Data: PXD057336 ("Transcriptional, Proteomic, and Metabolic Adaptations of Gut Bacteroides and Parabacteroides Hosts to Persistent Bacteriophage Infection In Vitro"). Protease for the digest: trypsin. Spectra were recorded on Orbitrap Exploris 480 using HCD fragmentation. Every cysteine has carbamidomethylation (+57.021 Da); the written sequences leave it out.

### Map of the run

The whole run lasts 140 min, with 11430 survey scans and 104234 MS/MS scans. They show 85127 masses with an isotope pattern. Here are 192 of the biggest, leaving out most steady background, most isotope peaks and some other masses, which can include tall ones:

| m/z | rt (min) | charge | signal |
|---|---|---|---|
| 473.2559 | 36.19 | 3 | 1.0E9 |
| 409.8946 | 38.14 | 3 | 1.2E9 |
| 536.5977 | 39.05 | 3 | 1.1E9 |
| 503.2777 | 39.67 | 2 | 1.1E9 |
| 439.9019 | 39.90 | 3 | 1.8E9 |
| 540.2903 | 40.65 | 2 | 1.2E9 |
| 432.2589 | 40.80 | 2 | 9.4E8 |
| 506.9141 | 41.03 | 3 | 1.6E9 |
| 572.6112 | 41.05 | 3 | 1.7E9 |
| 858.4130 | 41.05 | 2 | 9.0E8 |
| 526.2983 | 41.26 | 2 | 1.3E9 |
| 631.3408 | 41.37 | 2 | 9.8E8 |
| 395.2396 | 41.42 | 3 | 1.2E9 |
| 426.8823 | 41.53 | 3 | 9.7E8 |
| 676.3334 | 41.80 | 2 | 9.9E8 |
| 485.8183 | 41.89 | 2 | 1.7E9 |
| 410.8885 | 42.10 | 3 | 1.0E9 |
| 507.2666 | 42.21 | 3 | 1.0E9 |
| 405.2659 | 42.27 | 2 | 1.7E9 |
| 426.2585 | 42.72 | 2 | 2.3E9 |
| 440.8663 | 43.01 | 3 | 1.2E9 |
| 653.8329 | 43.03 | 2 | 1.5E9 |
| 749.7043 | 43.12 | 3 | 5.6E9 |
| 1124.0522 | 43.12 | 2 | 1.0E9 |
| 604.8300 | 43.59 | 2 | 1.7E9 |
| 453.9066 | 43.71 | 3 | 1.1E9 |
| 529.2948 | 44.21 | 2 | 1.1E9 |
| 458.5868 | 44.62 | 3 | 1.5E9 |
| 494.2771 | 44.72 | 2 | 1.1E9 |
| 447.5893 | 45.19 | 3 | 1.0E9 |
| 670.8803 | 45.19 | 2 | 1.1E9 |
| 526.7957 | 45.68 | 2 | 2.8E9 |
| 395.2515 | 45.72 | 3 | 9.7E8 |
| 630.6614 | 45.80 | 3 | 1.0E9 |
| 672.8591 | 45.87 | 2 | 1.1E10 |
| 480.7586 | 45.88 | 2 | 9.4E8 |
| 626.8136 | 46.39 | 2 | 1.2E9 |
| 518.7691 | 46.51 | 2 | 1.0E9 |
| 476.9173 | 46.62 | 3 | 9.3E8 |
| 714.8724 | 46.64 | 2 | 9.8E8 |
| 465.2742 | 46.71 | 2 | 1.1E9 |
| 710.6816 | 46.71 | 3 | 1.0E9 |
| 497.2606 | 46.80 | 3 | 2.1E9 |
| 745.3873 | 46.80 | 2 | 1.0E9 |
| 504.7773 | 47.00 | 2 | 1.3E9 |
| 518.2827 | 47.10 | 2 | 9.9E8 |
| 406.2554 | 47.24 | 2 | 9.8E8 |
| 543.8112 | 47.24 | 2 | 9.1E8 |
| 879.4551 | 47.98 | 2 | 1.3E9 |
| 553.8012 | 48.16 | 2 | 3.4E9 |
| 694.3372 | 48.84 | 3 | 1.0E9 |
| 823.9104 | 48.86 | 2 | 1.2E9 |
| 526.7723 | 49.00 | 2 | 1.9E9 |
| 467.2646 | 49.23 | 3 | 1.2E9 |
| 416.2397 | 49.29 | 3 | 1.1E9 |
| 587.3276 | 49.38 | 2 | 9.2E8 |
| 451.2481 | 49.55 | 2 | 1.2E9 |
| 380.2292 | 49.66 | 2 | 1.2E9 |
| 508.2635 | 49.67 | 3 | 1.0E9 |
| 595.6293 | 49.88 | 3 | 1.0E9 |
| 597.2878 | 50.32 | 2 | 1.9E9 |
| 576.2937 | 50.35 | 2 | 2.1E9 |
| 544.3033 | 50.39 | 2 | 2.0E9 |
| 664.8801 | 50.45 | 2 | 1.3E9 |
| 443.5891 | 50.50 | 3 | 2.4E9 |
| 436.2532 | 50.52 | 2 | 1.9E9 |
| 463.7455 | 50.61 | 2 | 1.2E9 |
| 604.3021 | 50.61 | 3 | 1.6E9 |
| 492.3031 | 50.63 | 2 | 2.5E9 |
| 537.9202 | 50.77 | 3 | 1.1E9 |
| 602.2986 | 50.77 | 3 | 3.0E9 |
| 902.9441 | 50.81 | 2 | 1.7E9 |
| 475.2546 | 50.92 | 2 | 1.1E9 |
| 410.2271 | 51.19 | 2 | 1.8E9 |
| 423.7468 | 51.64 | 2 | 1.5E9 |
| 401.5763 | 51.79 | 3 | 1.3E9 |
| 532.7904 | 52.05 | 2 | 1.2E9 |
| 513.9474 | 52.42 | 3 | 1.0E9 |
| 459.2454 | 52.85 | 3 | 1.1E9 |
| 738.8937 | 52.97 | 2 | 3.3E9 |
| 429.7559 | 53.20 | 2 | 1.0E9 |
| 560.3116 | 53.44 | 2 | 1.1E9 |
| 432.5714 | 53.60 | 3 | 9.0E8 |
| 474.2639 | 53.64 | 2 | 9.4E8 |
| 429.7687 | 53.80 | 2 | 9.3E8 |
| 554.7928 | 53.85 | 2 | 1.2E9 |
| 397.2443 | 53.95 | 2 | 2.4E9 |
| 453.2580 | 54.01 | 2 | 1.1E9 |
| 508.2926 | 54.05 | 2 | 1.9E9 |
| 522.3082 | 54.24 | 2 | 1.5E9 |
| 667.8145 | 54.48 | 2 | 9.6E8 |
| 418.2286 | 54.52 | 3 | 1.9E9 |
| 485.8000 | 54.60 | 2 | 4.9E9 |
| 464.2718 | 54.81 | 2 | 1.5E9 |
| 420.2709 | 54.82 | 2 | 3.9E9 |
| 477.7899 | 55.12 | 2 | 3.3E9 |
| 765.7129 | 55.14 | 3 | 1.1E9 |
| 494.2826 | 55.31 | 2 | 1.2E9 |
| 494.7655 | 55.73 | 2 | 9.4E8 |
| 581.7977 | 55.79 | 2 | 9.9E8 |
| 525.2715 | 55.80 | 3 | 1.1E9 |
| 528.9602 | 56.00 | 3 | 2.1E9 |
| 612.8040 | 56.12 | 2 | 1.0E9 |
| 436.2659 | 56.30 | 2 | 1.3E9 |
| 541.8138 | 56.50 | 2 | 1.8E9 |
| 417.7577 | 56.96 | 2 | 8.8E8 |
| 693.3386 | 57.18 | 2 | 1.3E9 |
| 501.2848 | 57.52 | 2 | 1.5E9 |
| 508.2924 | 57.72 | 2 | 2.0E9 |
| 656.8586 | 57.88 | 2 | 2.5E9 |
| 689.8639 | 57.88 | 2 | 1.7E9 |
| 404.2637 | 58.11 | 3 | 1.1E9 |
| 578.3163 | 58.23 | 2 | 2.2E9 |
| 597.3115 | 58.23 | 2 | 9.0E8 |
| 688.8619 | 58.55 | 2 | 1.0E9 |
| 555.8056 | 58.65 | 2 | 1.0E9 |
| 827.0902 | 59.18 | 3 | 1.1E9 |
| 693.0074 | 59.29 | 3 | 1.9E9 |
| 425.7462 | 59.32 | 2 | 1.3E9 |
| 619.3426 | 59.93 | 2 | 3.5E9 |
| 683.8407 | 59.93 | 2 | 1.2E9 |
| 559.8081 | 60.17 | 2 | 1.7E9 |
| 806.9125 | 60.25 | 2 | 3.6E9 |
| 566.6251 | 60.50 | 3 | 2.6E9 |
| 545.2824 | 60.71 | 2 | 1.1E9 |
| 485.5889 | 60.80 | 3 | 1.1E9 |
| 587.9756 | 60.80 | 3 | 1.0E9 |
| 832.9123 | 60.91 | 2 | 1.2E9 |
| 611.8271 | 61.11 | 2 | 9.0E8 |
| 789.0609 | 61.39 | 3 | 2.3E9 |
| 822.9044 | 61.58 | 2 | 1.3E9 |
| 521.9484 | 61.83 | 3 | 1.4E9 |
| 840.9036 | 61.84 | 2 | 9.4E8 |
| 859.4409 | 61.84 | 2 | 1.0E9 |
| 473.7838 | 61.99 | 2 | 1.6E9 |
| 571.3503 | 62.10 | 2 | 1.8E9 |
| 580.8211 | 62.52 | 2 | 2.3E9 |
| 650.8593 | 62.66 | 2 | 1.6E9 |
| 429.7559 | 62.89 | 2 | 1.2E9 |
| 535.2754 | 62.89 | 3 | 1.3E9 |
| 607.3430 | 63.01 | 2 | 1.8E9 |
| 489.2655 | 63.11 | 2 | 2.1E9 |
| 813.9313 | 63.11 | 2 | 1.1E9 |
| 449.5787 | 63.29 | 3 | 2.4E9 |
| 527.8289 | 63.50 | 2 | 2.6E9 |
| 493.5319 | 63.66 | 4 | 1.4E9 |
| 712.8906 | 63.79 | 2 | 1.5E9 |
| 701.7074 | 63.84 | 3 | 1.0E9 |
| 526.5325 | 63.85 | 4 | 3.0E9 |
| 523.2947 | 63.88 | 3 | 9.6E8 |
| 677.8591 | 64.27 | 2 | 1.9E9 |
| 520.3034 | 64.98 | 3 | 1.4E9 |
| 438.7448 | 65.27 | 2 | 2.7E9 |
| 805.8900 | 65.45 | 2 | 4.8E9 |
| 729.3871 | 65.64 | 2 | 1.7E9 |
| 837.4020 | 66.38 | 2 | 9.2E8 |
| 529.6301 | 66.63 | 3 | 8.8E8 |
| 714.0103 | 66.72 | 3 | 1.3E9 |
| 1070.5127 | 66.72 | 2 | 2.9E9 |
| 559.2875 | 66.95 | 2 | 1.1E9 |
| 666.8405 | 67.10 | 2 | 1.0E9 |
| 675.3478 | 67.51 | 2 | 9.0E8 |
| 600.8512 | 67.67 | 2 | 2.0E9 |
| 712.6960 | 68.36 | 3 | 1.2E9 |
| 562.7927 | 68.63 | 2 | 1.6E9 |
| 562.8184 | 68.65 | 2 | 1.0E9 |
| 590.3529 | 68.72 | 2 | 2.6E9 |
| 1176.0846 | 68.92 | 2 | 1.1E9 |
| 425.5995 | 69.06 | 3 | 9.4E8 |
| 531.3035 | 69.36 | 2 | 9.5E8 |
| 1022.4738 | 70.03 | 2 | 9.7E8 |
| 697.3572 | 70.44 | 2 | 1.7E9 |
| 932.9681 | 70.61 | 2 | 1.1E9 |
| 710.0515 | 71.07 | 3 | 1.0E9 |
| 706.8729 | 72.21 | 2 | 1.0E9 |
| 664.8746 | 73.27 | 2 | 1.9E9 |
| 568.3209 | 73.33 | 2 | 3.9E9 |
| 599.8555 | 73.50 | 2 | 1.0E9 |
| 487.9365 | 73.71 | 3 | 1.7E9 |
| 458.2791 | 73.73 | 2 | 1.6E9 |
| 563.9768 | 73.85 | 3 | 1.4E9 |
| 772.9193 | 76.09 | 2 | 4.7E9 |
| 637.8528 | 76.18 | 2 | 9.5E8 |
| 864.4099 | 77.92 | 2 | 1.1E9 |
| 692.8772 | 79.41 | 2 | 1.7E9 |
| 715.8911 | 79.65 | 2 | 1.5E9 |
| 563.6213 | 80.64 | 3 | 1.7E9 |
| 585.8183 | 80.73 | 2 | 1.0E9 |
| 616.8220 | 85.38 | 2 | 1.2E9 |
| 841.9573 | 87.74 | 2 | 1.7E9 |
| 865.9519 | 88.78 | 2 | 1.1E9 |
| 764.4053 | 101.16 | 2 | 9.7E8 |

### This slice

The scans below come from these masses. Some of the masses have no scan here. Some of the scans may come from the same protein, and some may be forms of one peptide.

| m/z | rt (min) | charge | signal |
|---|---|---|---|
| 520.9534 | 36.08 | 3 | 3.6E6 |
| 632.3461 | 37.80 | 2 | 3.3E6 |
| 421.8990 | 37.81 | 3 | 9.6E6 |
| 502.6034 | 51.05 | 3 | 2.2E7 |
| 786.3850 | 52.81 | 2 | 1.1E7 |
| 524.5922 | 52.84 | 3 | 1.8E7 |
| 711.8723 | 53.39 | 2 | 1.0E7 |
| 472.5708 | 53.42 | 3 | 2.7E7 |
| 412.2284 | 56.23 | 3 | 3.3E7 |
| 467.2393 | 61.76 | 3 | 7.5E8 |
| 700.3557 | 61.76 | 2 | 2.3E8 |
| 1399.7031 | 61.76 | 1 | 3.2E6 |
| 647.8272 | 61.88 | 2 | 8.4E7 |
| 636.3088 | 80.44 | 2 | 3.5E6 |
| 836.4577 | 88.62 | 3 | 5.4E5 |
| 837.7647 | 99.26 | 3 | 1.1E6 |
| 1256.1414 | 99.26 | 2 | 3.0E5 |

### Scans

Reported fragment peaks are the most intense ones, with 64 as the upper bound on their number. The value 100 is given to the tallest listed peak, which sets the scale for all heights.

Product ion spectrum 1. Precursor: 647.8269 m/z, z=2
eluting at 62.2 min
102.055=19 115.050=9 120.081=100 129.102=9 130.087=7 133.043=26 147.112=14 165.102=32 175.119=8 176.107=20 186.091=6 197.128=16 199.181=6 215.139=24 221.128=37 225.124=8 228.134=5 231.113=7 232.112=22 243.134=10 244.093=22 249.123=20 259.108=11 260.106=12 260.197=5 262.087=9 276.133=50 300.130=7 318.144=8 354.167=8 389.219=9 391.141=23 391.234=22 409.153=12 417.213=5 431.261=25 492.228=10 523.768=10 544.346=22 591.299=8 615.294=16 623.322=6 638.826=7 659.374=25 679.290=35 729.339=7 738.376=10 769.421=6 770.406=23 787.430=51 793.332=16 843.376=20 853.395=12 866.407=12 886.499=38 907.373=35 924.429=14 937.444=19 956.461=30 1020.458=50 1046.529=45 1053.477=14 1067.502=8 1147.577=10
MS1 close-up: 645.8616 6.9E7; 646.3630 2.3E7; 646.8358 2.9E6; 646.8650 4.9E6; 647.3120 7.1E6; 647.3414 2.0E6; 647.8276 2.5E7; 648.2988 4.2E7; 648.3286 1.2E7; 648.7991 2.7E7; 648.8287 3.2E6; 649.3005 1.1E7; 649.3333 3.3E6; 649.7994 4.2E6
Peptide call: FTCVQDIGNLK - 99%
From: N-succinylornithine carbamoyltransferase (argF', A0A412YLB1, Bacteroides intestinalis)
Ion assignments: imm. F 120.081; y1-18 129.102; y1-17 130.087; imm. C(cam) 133.043; y1 147.112; a2 221.128; int(VQ) 228.134; b2-18 231.113; int(CV-28) 232.112; int(QD) 244.093; b2 249.123; int(CV) 260.106; y2 260.197; int(TC) 262.087; b3-18 391.141; b3 409.153; y4 431.261; y9(2+) 523.768; y5 544.346; precursor-18(2+) 638.826; y6 659.374; y7-18 769.421; y7-17 770.406; y7 787.430; y8 886.499; y9 1046.529; y10 1147.577
Probable co-eluting peptide: FQLNNPMM[Oxidation]ER [z=2] - y1 175.119; b2 276.133; b3 389.219; y5 679.290; y6 793.332; y7 907.373; y8 1020.458

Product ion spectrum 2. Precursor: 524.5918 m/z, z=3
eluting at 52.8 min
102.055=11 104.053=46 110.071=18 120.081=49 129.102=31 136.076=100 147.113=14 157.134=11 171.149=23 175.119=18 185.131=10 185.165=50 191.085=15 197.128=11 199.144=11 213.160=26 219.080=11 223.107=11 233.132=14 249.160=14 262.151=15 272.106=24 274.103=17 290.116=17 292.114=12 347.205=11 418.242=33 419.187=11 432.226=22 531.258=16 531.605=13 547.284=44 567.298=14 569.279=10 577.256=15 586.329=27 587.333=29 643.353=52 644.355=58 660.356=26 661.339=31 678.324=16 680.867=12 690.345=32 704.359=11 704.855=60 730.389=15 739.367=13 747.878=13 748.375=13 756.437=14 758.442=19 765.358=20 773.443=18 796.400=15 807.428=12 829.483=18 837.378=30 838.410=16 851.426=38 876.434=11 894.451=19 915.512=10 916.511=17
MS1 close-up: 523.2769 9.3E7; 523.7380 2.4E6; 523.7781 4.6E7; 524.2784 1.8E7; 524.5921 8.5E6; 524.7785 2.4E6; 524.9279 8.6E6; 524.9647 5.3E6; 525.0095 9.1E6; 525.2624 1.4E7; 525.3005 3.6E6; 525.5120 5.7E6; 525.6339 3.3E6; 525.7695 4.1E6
Peptide call: YSGRPVFSMEAATR - 99%
From: N-succinylornithine carbamoyltransferase (argF', A0A412YLB1, Bacteroides intestinalis)
Ion assignments: imm. E 102.055; imm. M 104.053; imm. F 120.081; imm. Y 136.076; y1 175.119; a2 223.107; b3-18 290.116; y3 347.205; y4 418.242; y5 547.284; y12(2+) 661.339; y6 678.324; y13(2+) 704.855; y7 765.358; b8-18 876.434; b8 894.451

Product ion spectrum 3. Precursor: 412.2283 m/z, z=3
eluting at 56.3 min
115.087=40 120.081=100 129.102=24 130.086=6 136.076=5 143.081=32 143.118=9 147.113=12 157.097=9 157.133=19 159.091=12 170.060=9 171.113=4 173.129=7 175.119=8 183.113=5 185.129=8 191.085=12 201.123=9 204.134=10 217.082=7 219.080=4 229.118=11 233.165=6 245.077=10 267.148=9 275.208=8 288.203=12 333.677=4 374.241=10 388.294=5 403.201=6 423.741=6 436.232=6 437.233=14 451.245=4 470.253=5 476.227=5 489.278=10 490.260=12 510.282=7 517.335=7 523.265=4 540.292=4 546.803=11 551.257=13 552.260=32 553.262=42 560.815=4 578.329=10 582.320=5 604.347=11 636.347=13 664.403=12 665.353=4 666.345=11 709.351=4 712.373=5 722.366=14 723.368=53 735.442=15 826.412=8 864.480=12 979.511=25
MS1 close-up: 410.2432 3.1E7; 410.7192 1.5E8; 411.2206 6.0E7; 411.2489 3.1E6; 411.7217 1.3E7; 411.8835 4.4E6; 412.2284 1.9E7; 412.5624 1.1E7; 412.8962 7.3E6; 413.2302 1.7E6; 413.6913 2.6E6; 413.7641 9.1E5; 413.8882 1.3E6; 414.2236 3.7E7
Peptide call: AALDEAFEIKK - 99%
From: N-succinylornithine carbamoyltransferase (argF', A0A412YLB1, Bacteroides intestinalis)
Ion assignments: a2 115.087; imm. F 120.081; y1-18 129.102; y1-17 130.086; b2 143.081; y1 147.113; int(AL-28) 157.133; int(AL) 185.129; int(LD-28) 201.123; int(DE-28) 217.082; int(LD) 229.118; int(DE) 245.077; y2 275.208; y3 388.294; y7-18(2+) 423.741; y8(2+) 490.260; y4 517.335; y9(2+) 546.803; b6-18 553.262; y10(2+) 582.320; y5 664.403; y6 735.442; y7 864.480; y8 979.511

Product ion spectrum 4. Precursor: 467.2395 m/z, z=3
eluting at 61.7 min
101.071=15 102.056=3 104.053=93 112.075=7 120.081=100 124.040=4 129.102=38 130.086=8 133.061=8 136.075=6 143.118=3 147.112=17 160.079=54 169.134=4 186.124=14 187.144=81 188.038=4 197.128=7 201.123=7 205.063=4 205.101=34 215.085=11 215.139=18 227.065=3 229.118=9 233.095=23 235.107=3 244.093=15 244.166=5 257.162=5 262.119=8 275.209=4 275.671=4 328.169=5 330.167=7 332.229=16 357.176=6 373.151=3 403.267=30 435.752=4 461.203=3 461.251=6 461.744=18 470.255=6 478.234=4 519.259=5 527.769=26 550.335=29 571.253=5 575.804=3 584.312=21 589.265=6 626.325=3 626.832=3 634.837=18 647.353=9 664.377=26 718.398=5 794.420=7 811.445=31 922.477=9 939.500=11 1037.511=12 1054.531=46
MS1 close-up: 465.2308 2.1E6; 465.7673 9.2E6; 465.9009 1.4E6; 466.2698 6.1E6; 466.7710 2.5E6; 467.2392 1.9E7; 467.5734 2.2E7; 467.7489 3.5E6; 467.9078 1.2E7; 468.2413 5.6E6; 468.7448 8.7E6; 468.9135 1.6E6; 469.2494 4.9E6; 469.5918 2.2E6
Peptide call: MTIDQFNFAGKK - 99%
From: Phosphoglycerate kinase (pgk, A0A412Y6J1, Bacteroides intestinalis)
Ion assignments: imm. Q 101.071; imm. M 104.053; imm. F 120.081; y1-18 129.102; y1-17 130.086; y1 147.112; int(GK) 186.124; int(TI-28) 187.144; int(TI-18) 197.128; int(ID-28) 201.123; a2 205.101; b2-18 215.085; int(TI) 215.139; int(ID) 229.118; b2 233.095; int(DQ) 244.093; int(AGK) 257.162; int(FN) 262.119; y2 275.209; y5(2+) 275.671; b3-18 328.169; int(TID) 330.167; y3 332.229; int(IDQ) 357.176; y4 403.267; b4 461.203; y8-17(2+) 461.744; y8(2+) 470.255; y9-17(2+) 519.259; y9(2+) 527.769; y5 550.335; b5-18 571.253; y10-17(2+) 575.804; y10(2+) 584.312; b5 589.265; y11-17(2+) 626.325; y11-17(2+) isotope 626.832; y11(2+) 634.837; y6-17 647.353; y6 664.377; y7-17 794.420; y7 811.445; y8-17 922.477; y8 939.500; y9-17 1037.511; y9 1054.531

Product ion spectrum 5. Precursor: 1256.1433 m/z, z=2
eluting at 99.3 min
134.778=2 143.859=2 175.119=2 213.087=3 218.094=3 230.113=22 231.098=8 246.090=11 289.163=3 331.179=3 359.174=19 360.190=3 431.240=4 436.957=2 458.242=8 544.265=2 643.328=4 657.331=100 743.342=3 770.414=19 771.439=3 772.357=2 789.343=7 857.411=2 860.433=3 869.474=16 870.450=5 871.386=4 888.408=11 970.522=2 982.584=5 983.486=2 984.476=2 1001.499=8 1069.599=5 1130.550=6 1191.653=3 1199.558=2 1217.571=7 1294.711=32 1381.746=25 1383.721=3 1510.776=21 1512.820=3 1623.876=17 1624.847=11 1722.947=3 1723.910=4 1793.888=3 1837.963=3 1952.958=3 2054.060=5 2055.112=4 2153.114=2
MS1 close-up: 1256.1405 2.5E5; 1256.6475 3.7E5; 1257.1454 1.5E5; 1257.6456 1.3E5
Peptide call: NMIVTDDVIESPQSIVIPEAANR - 99%
From: N-succinylornithine carbamoyltransferase (argF', A0A412YLB1, Bacteroides intestinalis)
Ion assignments: y1 175.119; a2 218.094; b2 246.090; y2 289.163; a3 331.179; b3 359.174; y4 431.240; b4 458.242; y6 657.331; y7 770.414; b7 789.343; y8 869.474; b8-17 871.386; b8 888.408; b9-18 983.486; b9-17 984.476; b9 1001.499; y10 1069.599; b10 1130.550; b11-18 1199.558; b11 1217.571; y12 1294.711; y13 1381.746; y14 1510.776; y15 1623.876; y16 1722.947; y17 1837.963; y19 2054.060; y20 2153.114

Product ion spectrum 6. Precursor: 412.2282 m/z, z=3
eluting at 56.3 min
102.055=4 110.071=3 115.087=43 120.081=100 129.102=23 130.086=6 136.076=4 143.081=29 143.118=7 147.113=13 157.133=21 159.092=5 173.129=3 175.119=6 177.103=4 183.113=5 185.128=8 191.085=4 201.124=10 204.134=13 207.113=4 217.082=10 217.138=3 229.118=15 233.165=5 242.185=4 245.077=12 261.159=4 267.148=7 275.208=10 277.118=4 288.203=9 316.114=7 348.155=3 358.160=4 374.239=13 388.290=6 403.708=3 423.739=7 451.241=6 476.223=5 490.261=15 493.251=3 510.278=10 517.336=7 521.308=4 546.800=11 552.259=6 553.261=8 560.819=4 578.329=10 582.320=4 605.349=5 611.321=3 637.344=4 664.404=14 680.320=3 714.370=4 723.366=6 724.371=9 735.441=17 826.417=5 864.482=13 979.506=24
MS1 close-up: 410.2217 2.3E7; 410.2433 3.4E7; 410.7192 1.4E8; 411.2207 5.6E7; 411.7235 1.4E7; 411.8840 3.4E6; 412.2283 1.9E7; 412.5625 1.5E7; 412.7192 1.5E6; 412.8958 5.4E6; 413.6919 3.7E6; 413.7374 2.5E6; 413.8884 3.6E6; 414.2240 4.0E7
Same precursor as scan 3 and at about the same time. Recurring here: scan 3's y4, y5, y6, y7, y8, y8(2+), y9(2+) and y10(2+).
Peptide call: AALDEAFEIKK - 99%
From: N-succinylornithine carbamoyltransferase (argF', A0A412YLB1, Bacteroides intestinalis)
Ion assignments: imm. E 102.055; a2 115.087; imm. F 120.081; y1-18 129.102; y1-17 130.086; b2 143.081; y1 147.113; int(AL-28) 157.133; int(AL) 185.128; int(LD-28) 201.124; int(DE-28) 217.082; int(LD) 229.118; int(IK) 242.185; int(DE) 245.077; y2 275.208; int(FE) 277.118; int(DEA) 316.114; int(EAF) 348.155; int(LDE) 358.160; y3 388.290; y7-18(2+) 423.739; y8(2+) 490.261; y4 517.336; y9(2+) 546.800; b6-18 553.261; y10(2+) 582.320; y5 664.404; y6 735.441; y7 864.482; y8 979.506
Probable co-eluting peptide: NARPAFGFGIGK [z=3] - y2 204.134; y4 374.239; b5 510.278; y5 521.308; y6 578.329; b7 714.370

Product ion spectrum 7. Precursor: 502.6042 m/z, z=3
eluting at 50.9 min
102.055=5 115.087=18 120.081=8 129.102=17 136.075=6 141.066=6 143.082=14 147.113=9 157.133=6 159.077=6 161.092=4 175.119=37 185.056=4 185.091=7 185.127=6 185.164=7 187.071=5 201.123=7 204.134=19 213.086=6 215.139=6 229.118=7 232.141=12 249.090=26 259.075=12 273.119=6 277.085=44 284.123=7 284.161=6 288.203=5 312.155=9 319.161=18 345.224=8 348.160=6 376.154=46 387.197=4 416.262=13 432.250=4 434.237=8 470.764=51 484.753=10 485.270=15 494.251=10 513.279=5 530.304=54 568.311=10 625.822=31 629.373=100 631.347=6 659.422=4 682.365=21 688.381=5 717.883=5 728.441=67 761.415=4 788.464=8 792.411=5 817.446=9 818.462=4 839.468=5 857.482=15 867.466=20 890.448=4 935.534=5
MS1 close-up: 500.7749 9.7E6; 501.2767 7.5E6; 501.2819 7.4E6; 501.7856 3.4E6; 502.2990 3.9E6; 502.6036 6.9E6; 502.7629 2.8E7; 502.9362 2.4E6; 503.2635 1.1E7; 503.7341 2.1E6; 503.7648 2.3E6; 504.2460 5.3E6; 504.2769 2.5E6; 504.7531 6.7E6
Compared with scan 3, this peptide measures about 271.13 Da heavier. Recurring here: that scan's b2. Shifted by that mass, divided by the ion's charge: that scan's y3 to 659.422 (y5 here), y4 to 788.464 (y6 here), y5 to 935.534 (y7 here), y8(2+) to 625.822 (y10(2+) here), y9(2+) to 682.365 (y11(2+) here).
Peptide call: AALDEAFEIKKDR - 99%
From: N-succinylornithine carbamoyltransferase (argF', A0A412YLB1, Bacteroides intestinalis)
Ion assignments: imm. E 102.055; a2 115.087; imm. F 120.081; b2 143.082; y1 175.119; y2-17 273.119; y9(2+) 568.311; y10(2+) 625.822; y5 659.422; y11(2+) 682.365; y12(2+) 717.883; y6 788.464; y7 935.534
Probable co-eluting peptide: M[Oxidation]EVVNALGR [z=2] - y2 232.141; b2 277.085; y3 345.224; b3 376.154; y4 416.262; y5 530.304; y6 629.373; y7 728.441; y8 857.482

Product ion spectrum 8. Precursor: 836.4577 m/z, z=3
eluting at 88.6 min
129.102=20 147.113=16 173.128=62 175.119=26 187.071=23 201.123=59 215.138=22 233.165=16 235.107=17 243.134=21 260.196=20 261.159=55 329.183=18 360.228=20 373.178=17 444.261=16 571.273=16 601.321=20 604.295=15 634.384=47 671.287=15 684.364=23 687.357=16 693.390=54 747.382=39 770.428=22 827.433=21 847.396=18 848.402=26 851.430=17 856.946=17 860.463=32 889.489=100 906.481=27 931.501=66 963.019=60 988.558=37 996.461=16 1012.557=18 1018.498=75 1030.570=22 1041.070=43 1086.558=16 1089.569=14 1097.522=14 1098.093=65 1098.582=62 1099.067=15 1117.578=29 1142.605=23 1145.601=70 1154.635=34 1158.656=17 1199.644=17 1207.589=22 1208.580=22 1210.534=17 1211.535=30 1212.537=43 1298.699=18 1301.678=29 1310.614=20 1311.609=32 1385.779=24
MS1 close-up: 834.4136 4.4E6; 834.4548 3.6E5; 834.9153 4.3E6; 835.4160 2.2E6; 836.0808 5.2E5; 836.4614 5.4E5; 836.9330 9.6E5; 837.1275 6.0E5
Peptide call: no peptide assigned

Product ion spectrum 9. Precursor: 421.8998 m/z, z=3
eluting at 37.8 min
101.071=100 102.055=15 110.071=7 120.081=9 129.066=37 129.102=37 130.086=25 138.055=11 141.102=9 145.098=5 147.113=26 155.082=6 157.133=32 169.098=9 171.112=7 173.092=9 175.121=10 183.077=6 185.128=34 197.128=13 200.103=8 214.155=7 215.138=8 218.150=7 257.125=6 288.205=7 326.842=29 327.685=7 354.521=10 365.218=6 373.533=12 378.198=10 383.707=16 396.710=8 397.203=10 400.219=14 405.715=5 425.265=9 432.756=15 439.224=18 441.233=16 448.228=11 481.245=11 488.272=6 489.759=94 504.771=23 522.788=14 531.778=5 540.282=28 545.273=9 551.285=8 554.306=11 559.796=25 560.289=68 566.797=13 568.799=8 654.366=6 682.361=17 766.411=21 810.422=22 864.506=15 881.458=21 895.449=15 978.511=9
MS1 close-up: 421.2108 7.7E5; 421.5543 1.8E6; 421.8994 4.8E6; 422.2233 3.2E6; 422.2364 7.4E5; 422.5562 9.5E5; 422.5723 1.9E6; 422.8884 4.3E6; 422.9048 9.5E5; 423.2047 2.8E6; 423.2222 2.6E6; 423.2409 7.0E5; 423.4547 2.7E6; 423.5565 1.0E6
Peptide call: LATPAQQEHIR - 99%
From: Uncharacterized protein (DW712_03585, A0A3E4KXQ3, Bacteroides intestinalis)
Ion assignments: imm. Q 101.071; imm. E 102.055; imm. H 110.071; a2 157.133; y1 175.121; b2 185.128; y2 288.205; y8(3+) 326.842; b4-18 365.218; y6-18(2+) 396.710; y6-17(2+) 397.203; y6(2+) 405.715; y3 425.265; y7(2+) 441.233; y8-17(2+) 481.245; y8(2+) 489.759; y9(2+) 540.282; y4 554.306; y10-18(2+) 566.797; y5 682.361; y6 810.422; y7 881.458; y8 978.511

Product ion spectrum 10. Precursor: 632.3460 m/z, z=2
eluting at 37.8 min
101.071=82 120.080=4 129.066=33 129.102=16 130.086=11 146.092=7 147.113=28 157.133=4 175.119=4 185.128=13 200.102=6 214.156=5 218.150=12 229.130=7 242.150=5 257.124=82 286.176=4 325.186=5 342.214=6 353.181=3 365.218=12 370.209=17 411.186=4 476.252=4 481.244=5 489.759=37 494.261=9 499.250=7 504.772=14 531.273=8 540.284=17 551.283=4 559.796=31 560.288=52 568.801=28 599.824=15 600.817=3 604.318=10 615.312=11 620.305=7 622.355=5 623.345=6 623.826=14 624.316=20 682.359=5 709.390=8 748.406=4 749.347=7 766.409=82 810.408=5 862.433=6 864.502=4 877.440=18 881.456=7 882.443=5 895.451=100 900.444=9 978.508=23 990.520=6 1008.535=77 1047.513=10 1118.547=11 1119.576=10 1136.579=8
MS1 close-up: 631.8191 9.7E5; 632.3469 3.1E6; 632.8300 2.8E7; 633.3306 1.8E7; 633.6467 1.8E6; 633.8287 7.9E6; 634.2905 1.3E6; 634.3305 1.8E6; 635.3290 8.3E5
Same neutral mass as scan 9, in a different charge state and at about the same time. The peaks in common include scan 9's b2, y1, y5, y7, y8, y8(2+) and y9(2+).
Peptide call: LATPAQQEHIR - 99%
From: Uncharacterized protein (DW712_03585, A0A3E4KXQ3, Bacteroides intestinalis)
Ion assignments: imm. Q 101.071; a2 157.133; y1 175.119; b2 185.128; b3 286.176; b4-18 365.218; y8-17(2+) 481.244; y8(2+) 489.759; y9-18(2+) 531.273; y9(2+) 540.284; precursor-18(2+) 623.345; precursor-17(2+) 623.826; y5 682.359; y7 881.456; y8 978.508
Probable co-eluting peptide: GAQLEGSKEFAK [z=2] - b2 129.066; y1 147.113; y2 218.150; b3 257.124; b4 370.209; y4 494.261; b5 499.250; y5 622.355; y6 709.390; y7 766.409; y8 895.451; b9 900.444; y9 1008.535; b10 1047.513; b11 1118.547

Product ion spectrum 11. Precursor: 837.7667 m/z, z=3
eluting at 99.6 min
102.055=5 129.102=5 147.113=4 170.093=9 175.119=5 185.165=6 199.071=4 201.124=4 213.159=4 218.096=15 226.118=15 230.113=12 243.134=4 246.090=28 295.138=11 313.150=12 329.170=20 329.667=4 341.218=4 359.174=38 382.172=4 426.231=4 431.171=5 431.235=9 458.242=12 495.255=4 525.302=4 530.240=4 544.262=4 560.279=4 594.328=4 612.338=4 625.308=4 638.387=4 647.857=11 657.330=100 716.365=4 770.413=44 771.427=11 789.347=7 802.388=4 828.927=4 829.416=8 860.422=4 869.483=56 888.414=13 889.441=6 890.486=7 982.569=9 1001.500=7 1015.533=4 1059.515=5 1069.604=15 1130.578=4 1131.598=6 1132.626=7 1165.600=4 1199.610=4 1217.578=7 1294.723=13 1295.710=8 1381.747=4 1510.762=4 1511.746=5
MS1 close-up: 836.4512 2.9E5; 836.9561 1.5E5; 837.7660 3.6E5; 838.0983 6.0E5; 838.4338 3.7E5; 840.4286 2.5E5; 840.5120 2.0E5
Same neutral mass as scan 5, at another charge and at about the same time. Recurring here: that scan's y1, y4, y6, y7, y8, y10, y12 and y13.
Peptide call: NMIVTDDVIESPQSIVIPEAANR - 99%
From: N-succinylornithine carbamoyltransferase (argF', A0A412YLB1, Bacteroides intestinalis)
Ion assignments: imm. E 102.055; y1 175.119; int(IV-28) 185.165; int(VT) 201.124; int(IV) 213.159; a2 218.096; int(PQ) 226.118; int(IE) 243.134; b2 246.090; int(SPQ-18) 295.138; int(SPQ) 313.150; y6(2+) 329.170; b3 359.174; int(PQSI) 426.231; y4 431.235; b4 458.242; int(PQSIV) 525.302; y5 560.279; int(PQSIVI) 638.387; y12(2+) 647.857; y6 657.330; y7 770.413; b7 789.347; a8 860.422; y8 869.483; b8 888.414; y9 982.569; b9 1001.500; y10 1069.604; b11 1217.578; y12 1294.723; y13 1381.747

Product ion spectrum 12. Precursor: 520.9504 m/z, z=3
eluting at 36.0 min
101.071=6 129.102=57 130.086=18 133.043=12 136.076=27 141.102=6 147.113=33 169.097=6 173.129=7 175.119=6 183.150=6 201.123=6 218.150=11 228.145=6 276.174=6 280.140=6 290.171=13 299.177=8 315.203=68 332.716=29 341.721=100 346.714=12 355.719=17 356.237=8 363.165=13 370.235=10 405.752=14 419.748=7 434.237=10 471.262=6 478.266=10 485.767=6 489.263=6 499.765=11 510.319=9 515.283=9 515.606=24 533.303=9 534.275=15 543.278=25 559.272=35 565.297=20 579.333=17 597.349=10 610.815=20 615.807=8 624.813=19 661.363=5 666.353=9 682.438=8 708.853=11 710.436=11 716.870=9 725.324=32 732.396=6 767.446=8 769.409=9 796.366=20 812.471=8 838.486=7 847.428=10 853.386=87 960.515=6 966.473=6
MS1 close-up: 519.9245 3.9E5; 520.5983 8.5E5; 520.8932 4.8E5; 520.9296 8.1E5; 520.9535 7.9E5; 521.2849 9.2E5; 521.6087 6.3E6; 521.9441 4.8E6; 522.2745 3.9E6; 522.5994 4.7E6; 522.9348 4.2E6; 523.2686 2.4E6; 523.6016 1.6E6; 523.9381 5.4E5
Peptide call: KTDAGKIDAQVSTAR - 90%
From: Uncharacterized protein (DWX27_22935, A0AAQ0LIT7, Bacteroides intestinalis)
Ion assignments: imm. Q 101.071; y1 175.119; y2-18 228.145; y4 434.237; y5 533.303; y6 661.363; y13(2+) 666.353; y14(2+) 716.870; y7 732.396; y8 847.428; y9 960.515

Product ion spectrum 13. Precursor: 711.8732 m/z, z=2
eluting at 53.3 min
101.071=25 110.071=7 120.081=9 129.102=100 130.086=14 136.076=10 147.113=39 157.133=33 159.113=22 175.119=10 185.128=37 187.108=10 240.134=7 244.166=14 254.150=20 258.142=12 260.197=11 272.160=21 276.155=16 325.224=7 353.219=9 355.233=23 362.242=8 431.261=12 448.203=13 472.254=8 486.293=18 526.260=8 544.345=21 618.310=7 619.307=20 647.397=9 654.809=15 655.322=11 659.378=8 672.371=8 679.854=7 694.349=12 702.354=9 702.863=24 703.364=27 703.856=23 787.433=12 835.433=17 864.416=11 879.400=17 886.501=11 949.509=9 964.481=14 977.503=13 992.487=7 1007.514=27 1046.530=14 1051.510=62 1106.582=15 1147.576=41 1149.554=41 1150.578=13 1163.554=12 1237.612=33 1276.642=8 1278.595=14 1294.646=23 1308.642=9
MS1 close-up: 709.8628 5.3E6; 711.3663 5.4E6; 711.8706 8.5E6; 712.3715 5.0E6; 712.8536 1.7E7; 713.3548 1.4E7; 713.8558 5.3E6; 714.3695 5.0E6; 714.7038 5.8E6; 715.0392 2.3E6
Against scan 1, this peptide measures about 128.09 Da heavier. Recurring here: that scan's y2, y4, y5, y6, y7, y8, y9 and y10.
Peptide call: KFTCVQDIGNLK - 99%
From: N-succinylornithine carbamoyltransferase (argF', A0A412YLB1, Bacteroides intestinalis)
Ion assignments: imm. Q 101.071; imm. F 120.081; y1-18 129.102; y1-17 130.086; y1 147.113; y2 260.197; y4 431.261; y5 544.345; b5-18 618.310; y6 659.378; precursor-18(2+) 702.863; precursor-17(2+) 703.364; y7 787.433; b7 879.400; y8 886.501; b8 992.487; y9 1046.530; y10 1147.576; b10 1163.554; b11 1276.642; y11 1294.646
Probable co-eluting peptide: SRLDSFTGIGDEK [z=2] - y2 276.155; y4 448.203; b4 472.254; b8 864.416; b9 977.503; b11 1149.554; b12 1278.595

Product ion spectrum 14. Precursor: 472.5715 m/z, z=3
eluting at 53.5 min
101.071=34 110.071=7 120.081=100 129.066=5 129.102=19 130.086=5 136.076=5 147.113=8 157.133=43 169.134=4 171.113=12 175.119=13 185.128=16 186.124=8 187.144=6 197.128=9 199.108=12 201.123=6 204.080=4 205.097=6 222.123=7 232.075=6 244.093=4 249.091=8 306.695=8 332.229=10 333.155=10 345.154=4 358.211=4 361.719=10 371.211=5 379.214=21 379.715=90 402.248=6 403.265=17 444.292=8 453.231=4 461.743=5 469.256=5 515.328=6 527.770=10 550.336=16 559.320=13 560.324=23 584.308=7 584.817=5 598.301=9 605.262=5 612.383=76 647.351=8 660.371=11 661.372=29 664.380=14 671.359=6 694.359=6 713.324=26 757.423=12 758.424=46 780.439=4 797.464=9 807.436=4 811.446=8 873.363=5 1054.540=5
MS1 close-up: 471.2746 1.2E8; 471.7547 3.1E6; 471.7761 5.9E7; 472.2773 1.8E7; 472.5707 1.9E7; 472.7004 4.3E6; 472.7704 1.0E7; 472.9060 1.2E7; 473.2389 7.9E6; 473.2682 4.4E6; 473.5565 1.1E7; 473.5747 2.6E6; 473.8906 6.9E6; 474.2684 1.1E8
Compared with scan 4, the neutral mass is about 16.00 Da heavier. The peaks in common include that scan's y3, y4, y5, y6, y7, y9, y9(2+) and y10(2+). Moved by the same mass: that scan's b2 to 249.091, b5 to 605.262.
Peptide call: M[Oxidation]TIDQFNFAGKK - 99%
From: Phosphoglycerate kinase (pgk, A0A412Y6J1, Bacteroides intestinalis)
Ion assignments: imm. Q 101.071; imm. F 120.081; y1-18 129.102; y1-17 130.086; y1 147.113; b2 249.091; y3 332.229; y4 403.265; y8-17(2+) 461.743; y9(2+) 527.770; y5 550.336; y10(2+) 584.308; b5 605.262; y6-17 647.351; y6 664.380; y7 811.446; y9 1054.540
Probable co-eluting peptide: FGQPILNR [z=2] - y1 175.119; b2 205.097; b3 333.155; y3 402.248; y4 515.328; y5 612.383; y7 797.464

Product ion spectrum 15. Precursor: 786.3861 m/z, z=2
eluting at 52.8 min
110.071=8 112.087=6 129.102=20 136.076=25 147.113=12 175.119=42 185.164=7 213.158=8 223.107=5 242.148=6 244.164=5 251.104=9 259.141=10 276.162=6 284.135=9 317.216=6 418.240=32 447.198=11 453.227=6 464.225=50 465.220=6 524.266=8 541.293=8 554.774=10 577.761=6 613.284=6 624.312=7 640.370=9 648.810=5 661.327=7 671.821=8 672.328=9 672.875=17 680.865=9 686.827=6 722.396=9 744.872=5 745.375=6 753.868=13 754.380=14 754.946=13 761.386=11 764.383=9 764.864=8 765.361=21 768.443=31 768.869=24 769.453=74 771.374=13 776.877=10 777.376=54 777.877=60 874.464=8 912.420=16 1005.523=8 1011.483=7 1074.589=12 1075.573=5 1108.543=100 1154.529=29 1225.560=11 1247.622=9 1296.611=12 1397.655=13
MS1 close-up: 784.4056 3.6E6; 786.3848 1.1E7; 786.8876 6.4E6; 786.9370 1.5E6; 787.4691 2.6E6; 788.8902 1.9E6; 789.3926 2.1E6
Same neutral mass as scan 2, in a different charge state and at about the same time. Recurring here: that scan's y1, y4, y7 and y12(2+).
Peptide call: YSGRPVFSMEAATR - 99%
From: N-succinylornithine carbamoyltransferase (argF', A0A412YLB1, Bacteroides intestinalis)
Ion assignments: imm. R-17 112.087; imm. Y 136.076; y1 175.119; a2 223.107; b2 251.104; y2-17 259.141; y2 276.162; y4 418.240; b4-17 447.198; b4 464.225; y10(2+) 554.774; b10(2+) 577.761; b11(2+) 613.284; y11-17(2+) 624.312; b12(2+) 648.810; y12(2+) 661.327; y7 765.361; precursor-18(2+) 777.376; precursor-17(2+) 777.877; y8 912.420; y9 1011.483; y10 1108.543; b10 1154.529; b11 1225.560; y11-17 1247.622; b12 1296.611; b13 1397.655

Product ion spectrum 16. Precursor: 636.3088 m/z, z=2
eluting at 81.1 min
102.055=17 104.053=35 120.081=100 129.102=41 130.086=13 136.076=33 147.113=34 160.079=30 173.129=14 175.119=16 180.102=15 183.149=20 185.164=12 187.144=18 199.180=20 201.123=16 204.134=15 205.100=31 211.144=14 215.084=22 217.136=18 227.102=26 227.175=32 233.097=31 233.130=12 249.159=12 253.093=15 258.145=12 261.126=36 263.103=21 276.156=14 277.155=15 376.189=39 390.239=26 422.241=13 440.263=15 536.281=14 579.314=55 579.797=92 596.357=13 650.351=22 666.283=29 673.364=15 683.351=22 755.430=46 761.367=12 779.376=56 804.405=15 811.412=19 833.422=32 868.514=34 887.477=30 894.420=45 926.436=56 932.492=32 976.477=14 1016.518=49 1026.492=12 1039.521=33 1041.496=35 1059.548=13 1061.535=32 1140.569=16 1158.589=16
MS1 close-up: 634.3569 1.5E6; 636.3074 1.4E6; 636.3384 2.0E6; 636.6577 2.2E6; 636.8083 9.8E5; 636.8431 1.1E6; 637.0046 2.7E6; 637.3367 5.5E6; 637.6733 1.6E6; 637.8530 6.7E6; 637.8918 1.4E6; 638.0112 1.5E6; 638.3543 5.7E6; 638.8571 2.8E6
Relative to scan 4, the neutral mass is about 128.09 Da lighter. Recurring here: that scan's b2 and y1. Shifted by that mass: scan 4's y3 to 204.134 (y2 here), y5 to 422.241 (y4 here), y6 to 536.281 (y5 here), y7 to 683.351 (y6 here), y8 to 811.412 (y7 here).
Peptide call: MTIDQFNFAGK - 99%
From: Phosphoglycerate kinase (pgk, A0A412Y6J1, Bacteroides intestinalis)
Ion assignments: imm. M 104.053; imm. F 120.081; y1-18 129.102; y1-17 130.086; y1 147.113; y2 204.134; a2 205.100; b2-18 215.084; b2 233.097; y3-17 258.145; y4 422.241; y5 536.281; y6 683.351; y7 811.412; y8 926.436; y9 1039.521; y10 1140.569
Probable co-eluting peptide: LPEVTDLIDEK [z=2] - b2 211.144; y2 276.156; y7 833.422; y8 932.492; y9 1061.535; y10 1158.589

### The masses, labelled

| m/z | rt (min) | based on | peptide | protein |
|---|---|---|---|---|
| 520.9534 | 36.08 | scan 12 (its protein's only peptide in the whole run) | KTDAGKIDAQVSTAR | Uncharacterized protein (A0AAQ0LIT7) (rests on one peptide) |
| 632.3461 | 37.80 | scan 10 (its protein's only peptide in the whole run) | LATPAQQEHIR | Uncharacterized protein (A0A3E4KXQ3) (rests on one peptide) |
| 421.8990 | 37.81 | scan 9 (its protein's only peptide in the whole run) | LATPAQQEHIR | Uncharacterized protein (A0A3E4KXQ3) (rests on one peptide) |
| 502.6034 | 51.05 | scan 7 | AALDEAFEIKKDR | argF' |
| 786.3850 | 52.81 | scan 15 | YSGRPVFSMEAATR | argF' |
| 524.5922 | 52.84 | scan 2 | YSGRPVFSMEAATR | argF' |
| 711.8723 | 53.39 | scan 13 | KFTCVQDIGNLK | argF' |
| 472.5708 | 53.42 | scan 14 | M[Oxidation]TIDQFNFAGKK | pgk |
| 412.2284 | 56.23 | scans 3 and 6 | AALDEAFEIKK | argF' |
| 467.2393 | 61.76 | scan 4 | MTIDQFNFAGKK | pgk |
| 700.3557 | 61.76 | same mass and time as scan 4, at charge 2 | MTIDQFNFAGKK | pgk |
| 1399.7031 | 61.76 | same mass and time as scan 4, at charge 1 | MTIDQFNFAGKK | pgk |
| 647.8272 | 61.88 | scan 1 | FTCVQDIGNLK | argF' |
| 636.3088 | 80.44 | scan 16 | MTIDQFNFAGK | pgk |
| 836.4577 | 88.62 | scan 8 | not assigned | - |
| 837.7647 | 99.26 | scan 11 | NMIVTDDVIESPQSIVIPEAANR | argF' |
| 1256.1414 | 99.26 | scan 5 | NMIVTDDVIESPQSIVIPEAANR | argF' |

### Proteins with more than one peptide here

- Scans 1, 2, 3, 5, 6, 7, 11, 13 and 15: 6 peptides of N-succinylornithine carbamoyltransferase (argF', A0A412YLB1, Bacteroides intestinalis). These scans cover residues 3-27, 133-146 and 280-302 of its 317 residues.
- Scans 4, 14 and 16: 2 peptides of Phosphoglycerate kinase (pgk, A0A412Y6J1, Bacteroides intestinalis). These scans cover residues 2-13 of its 419 residues.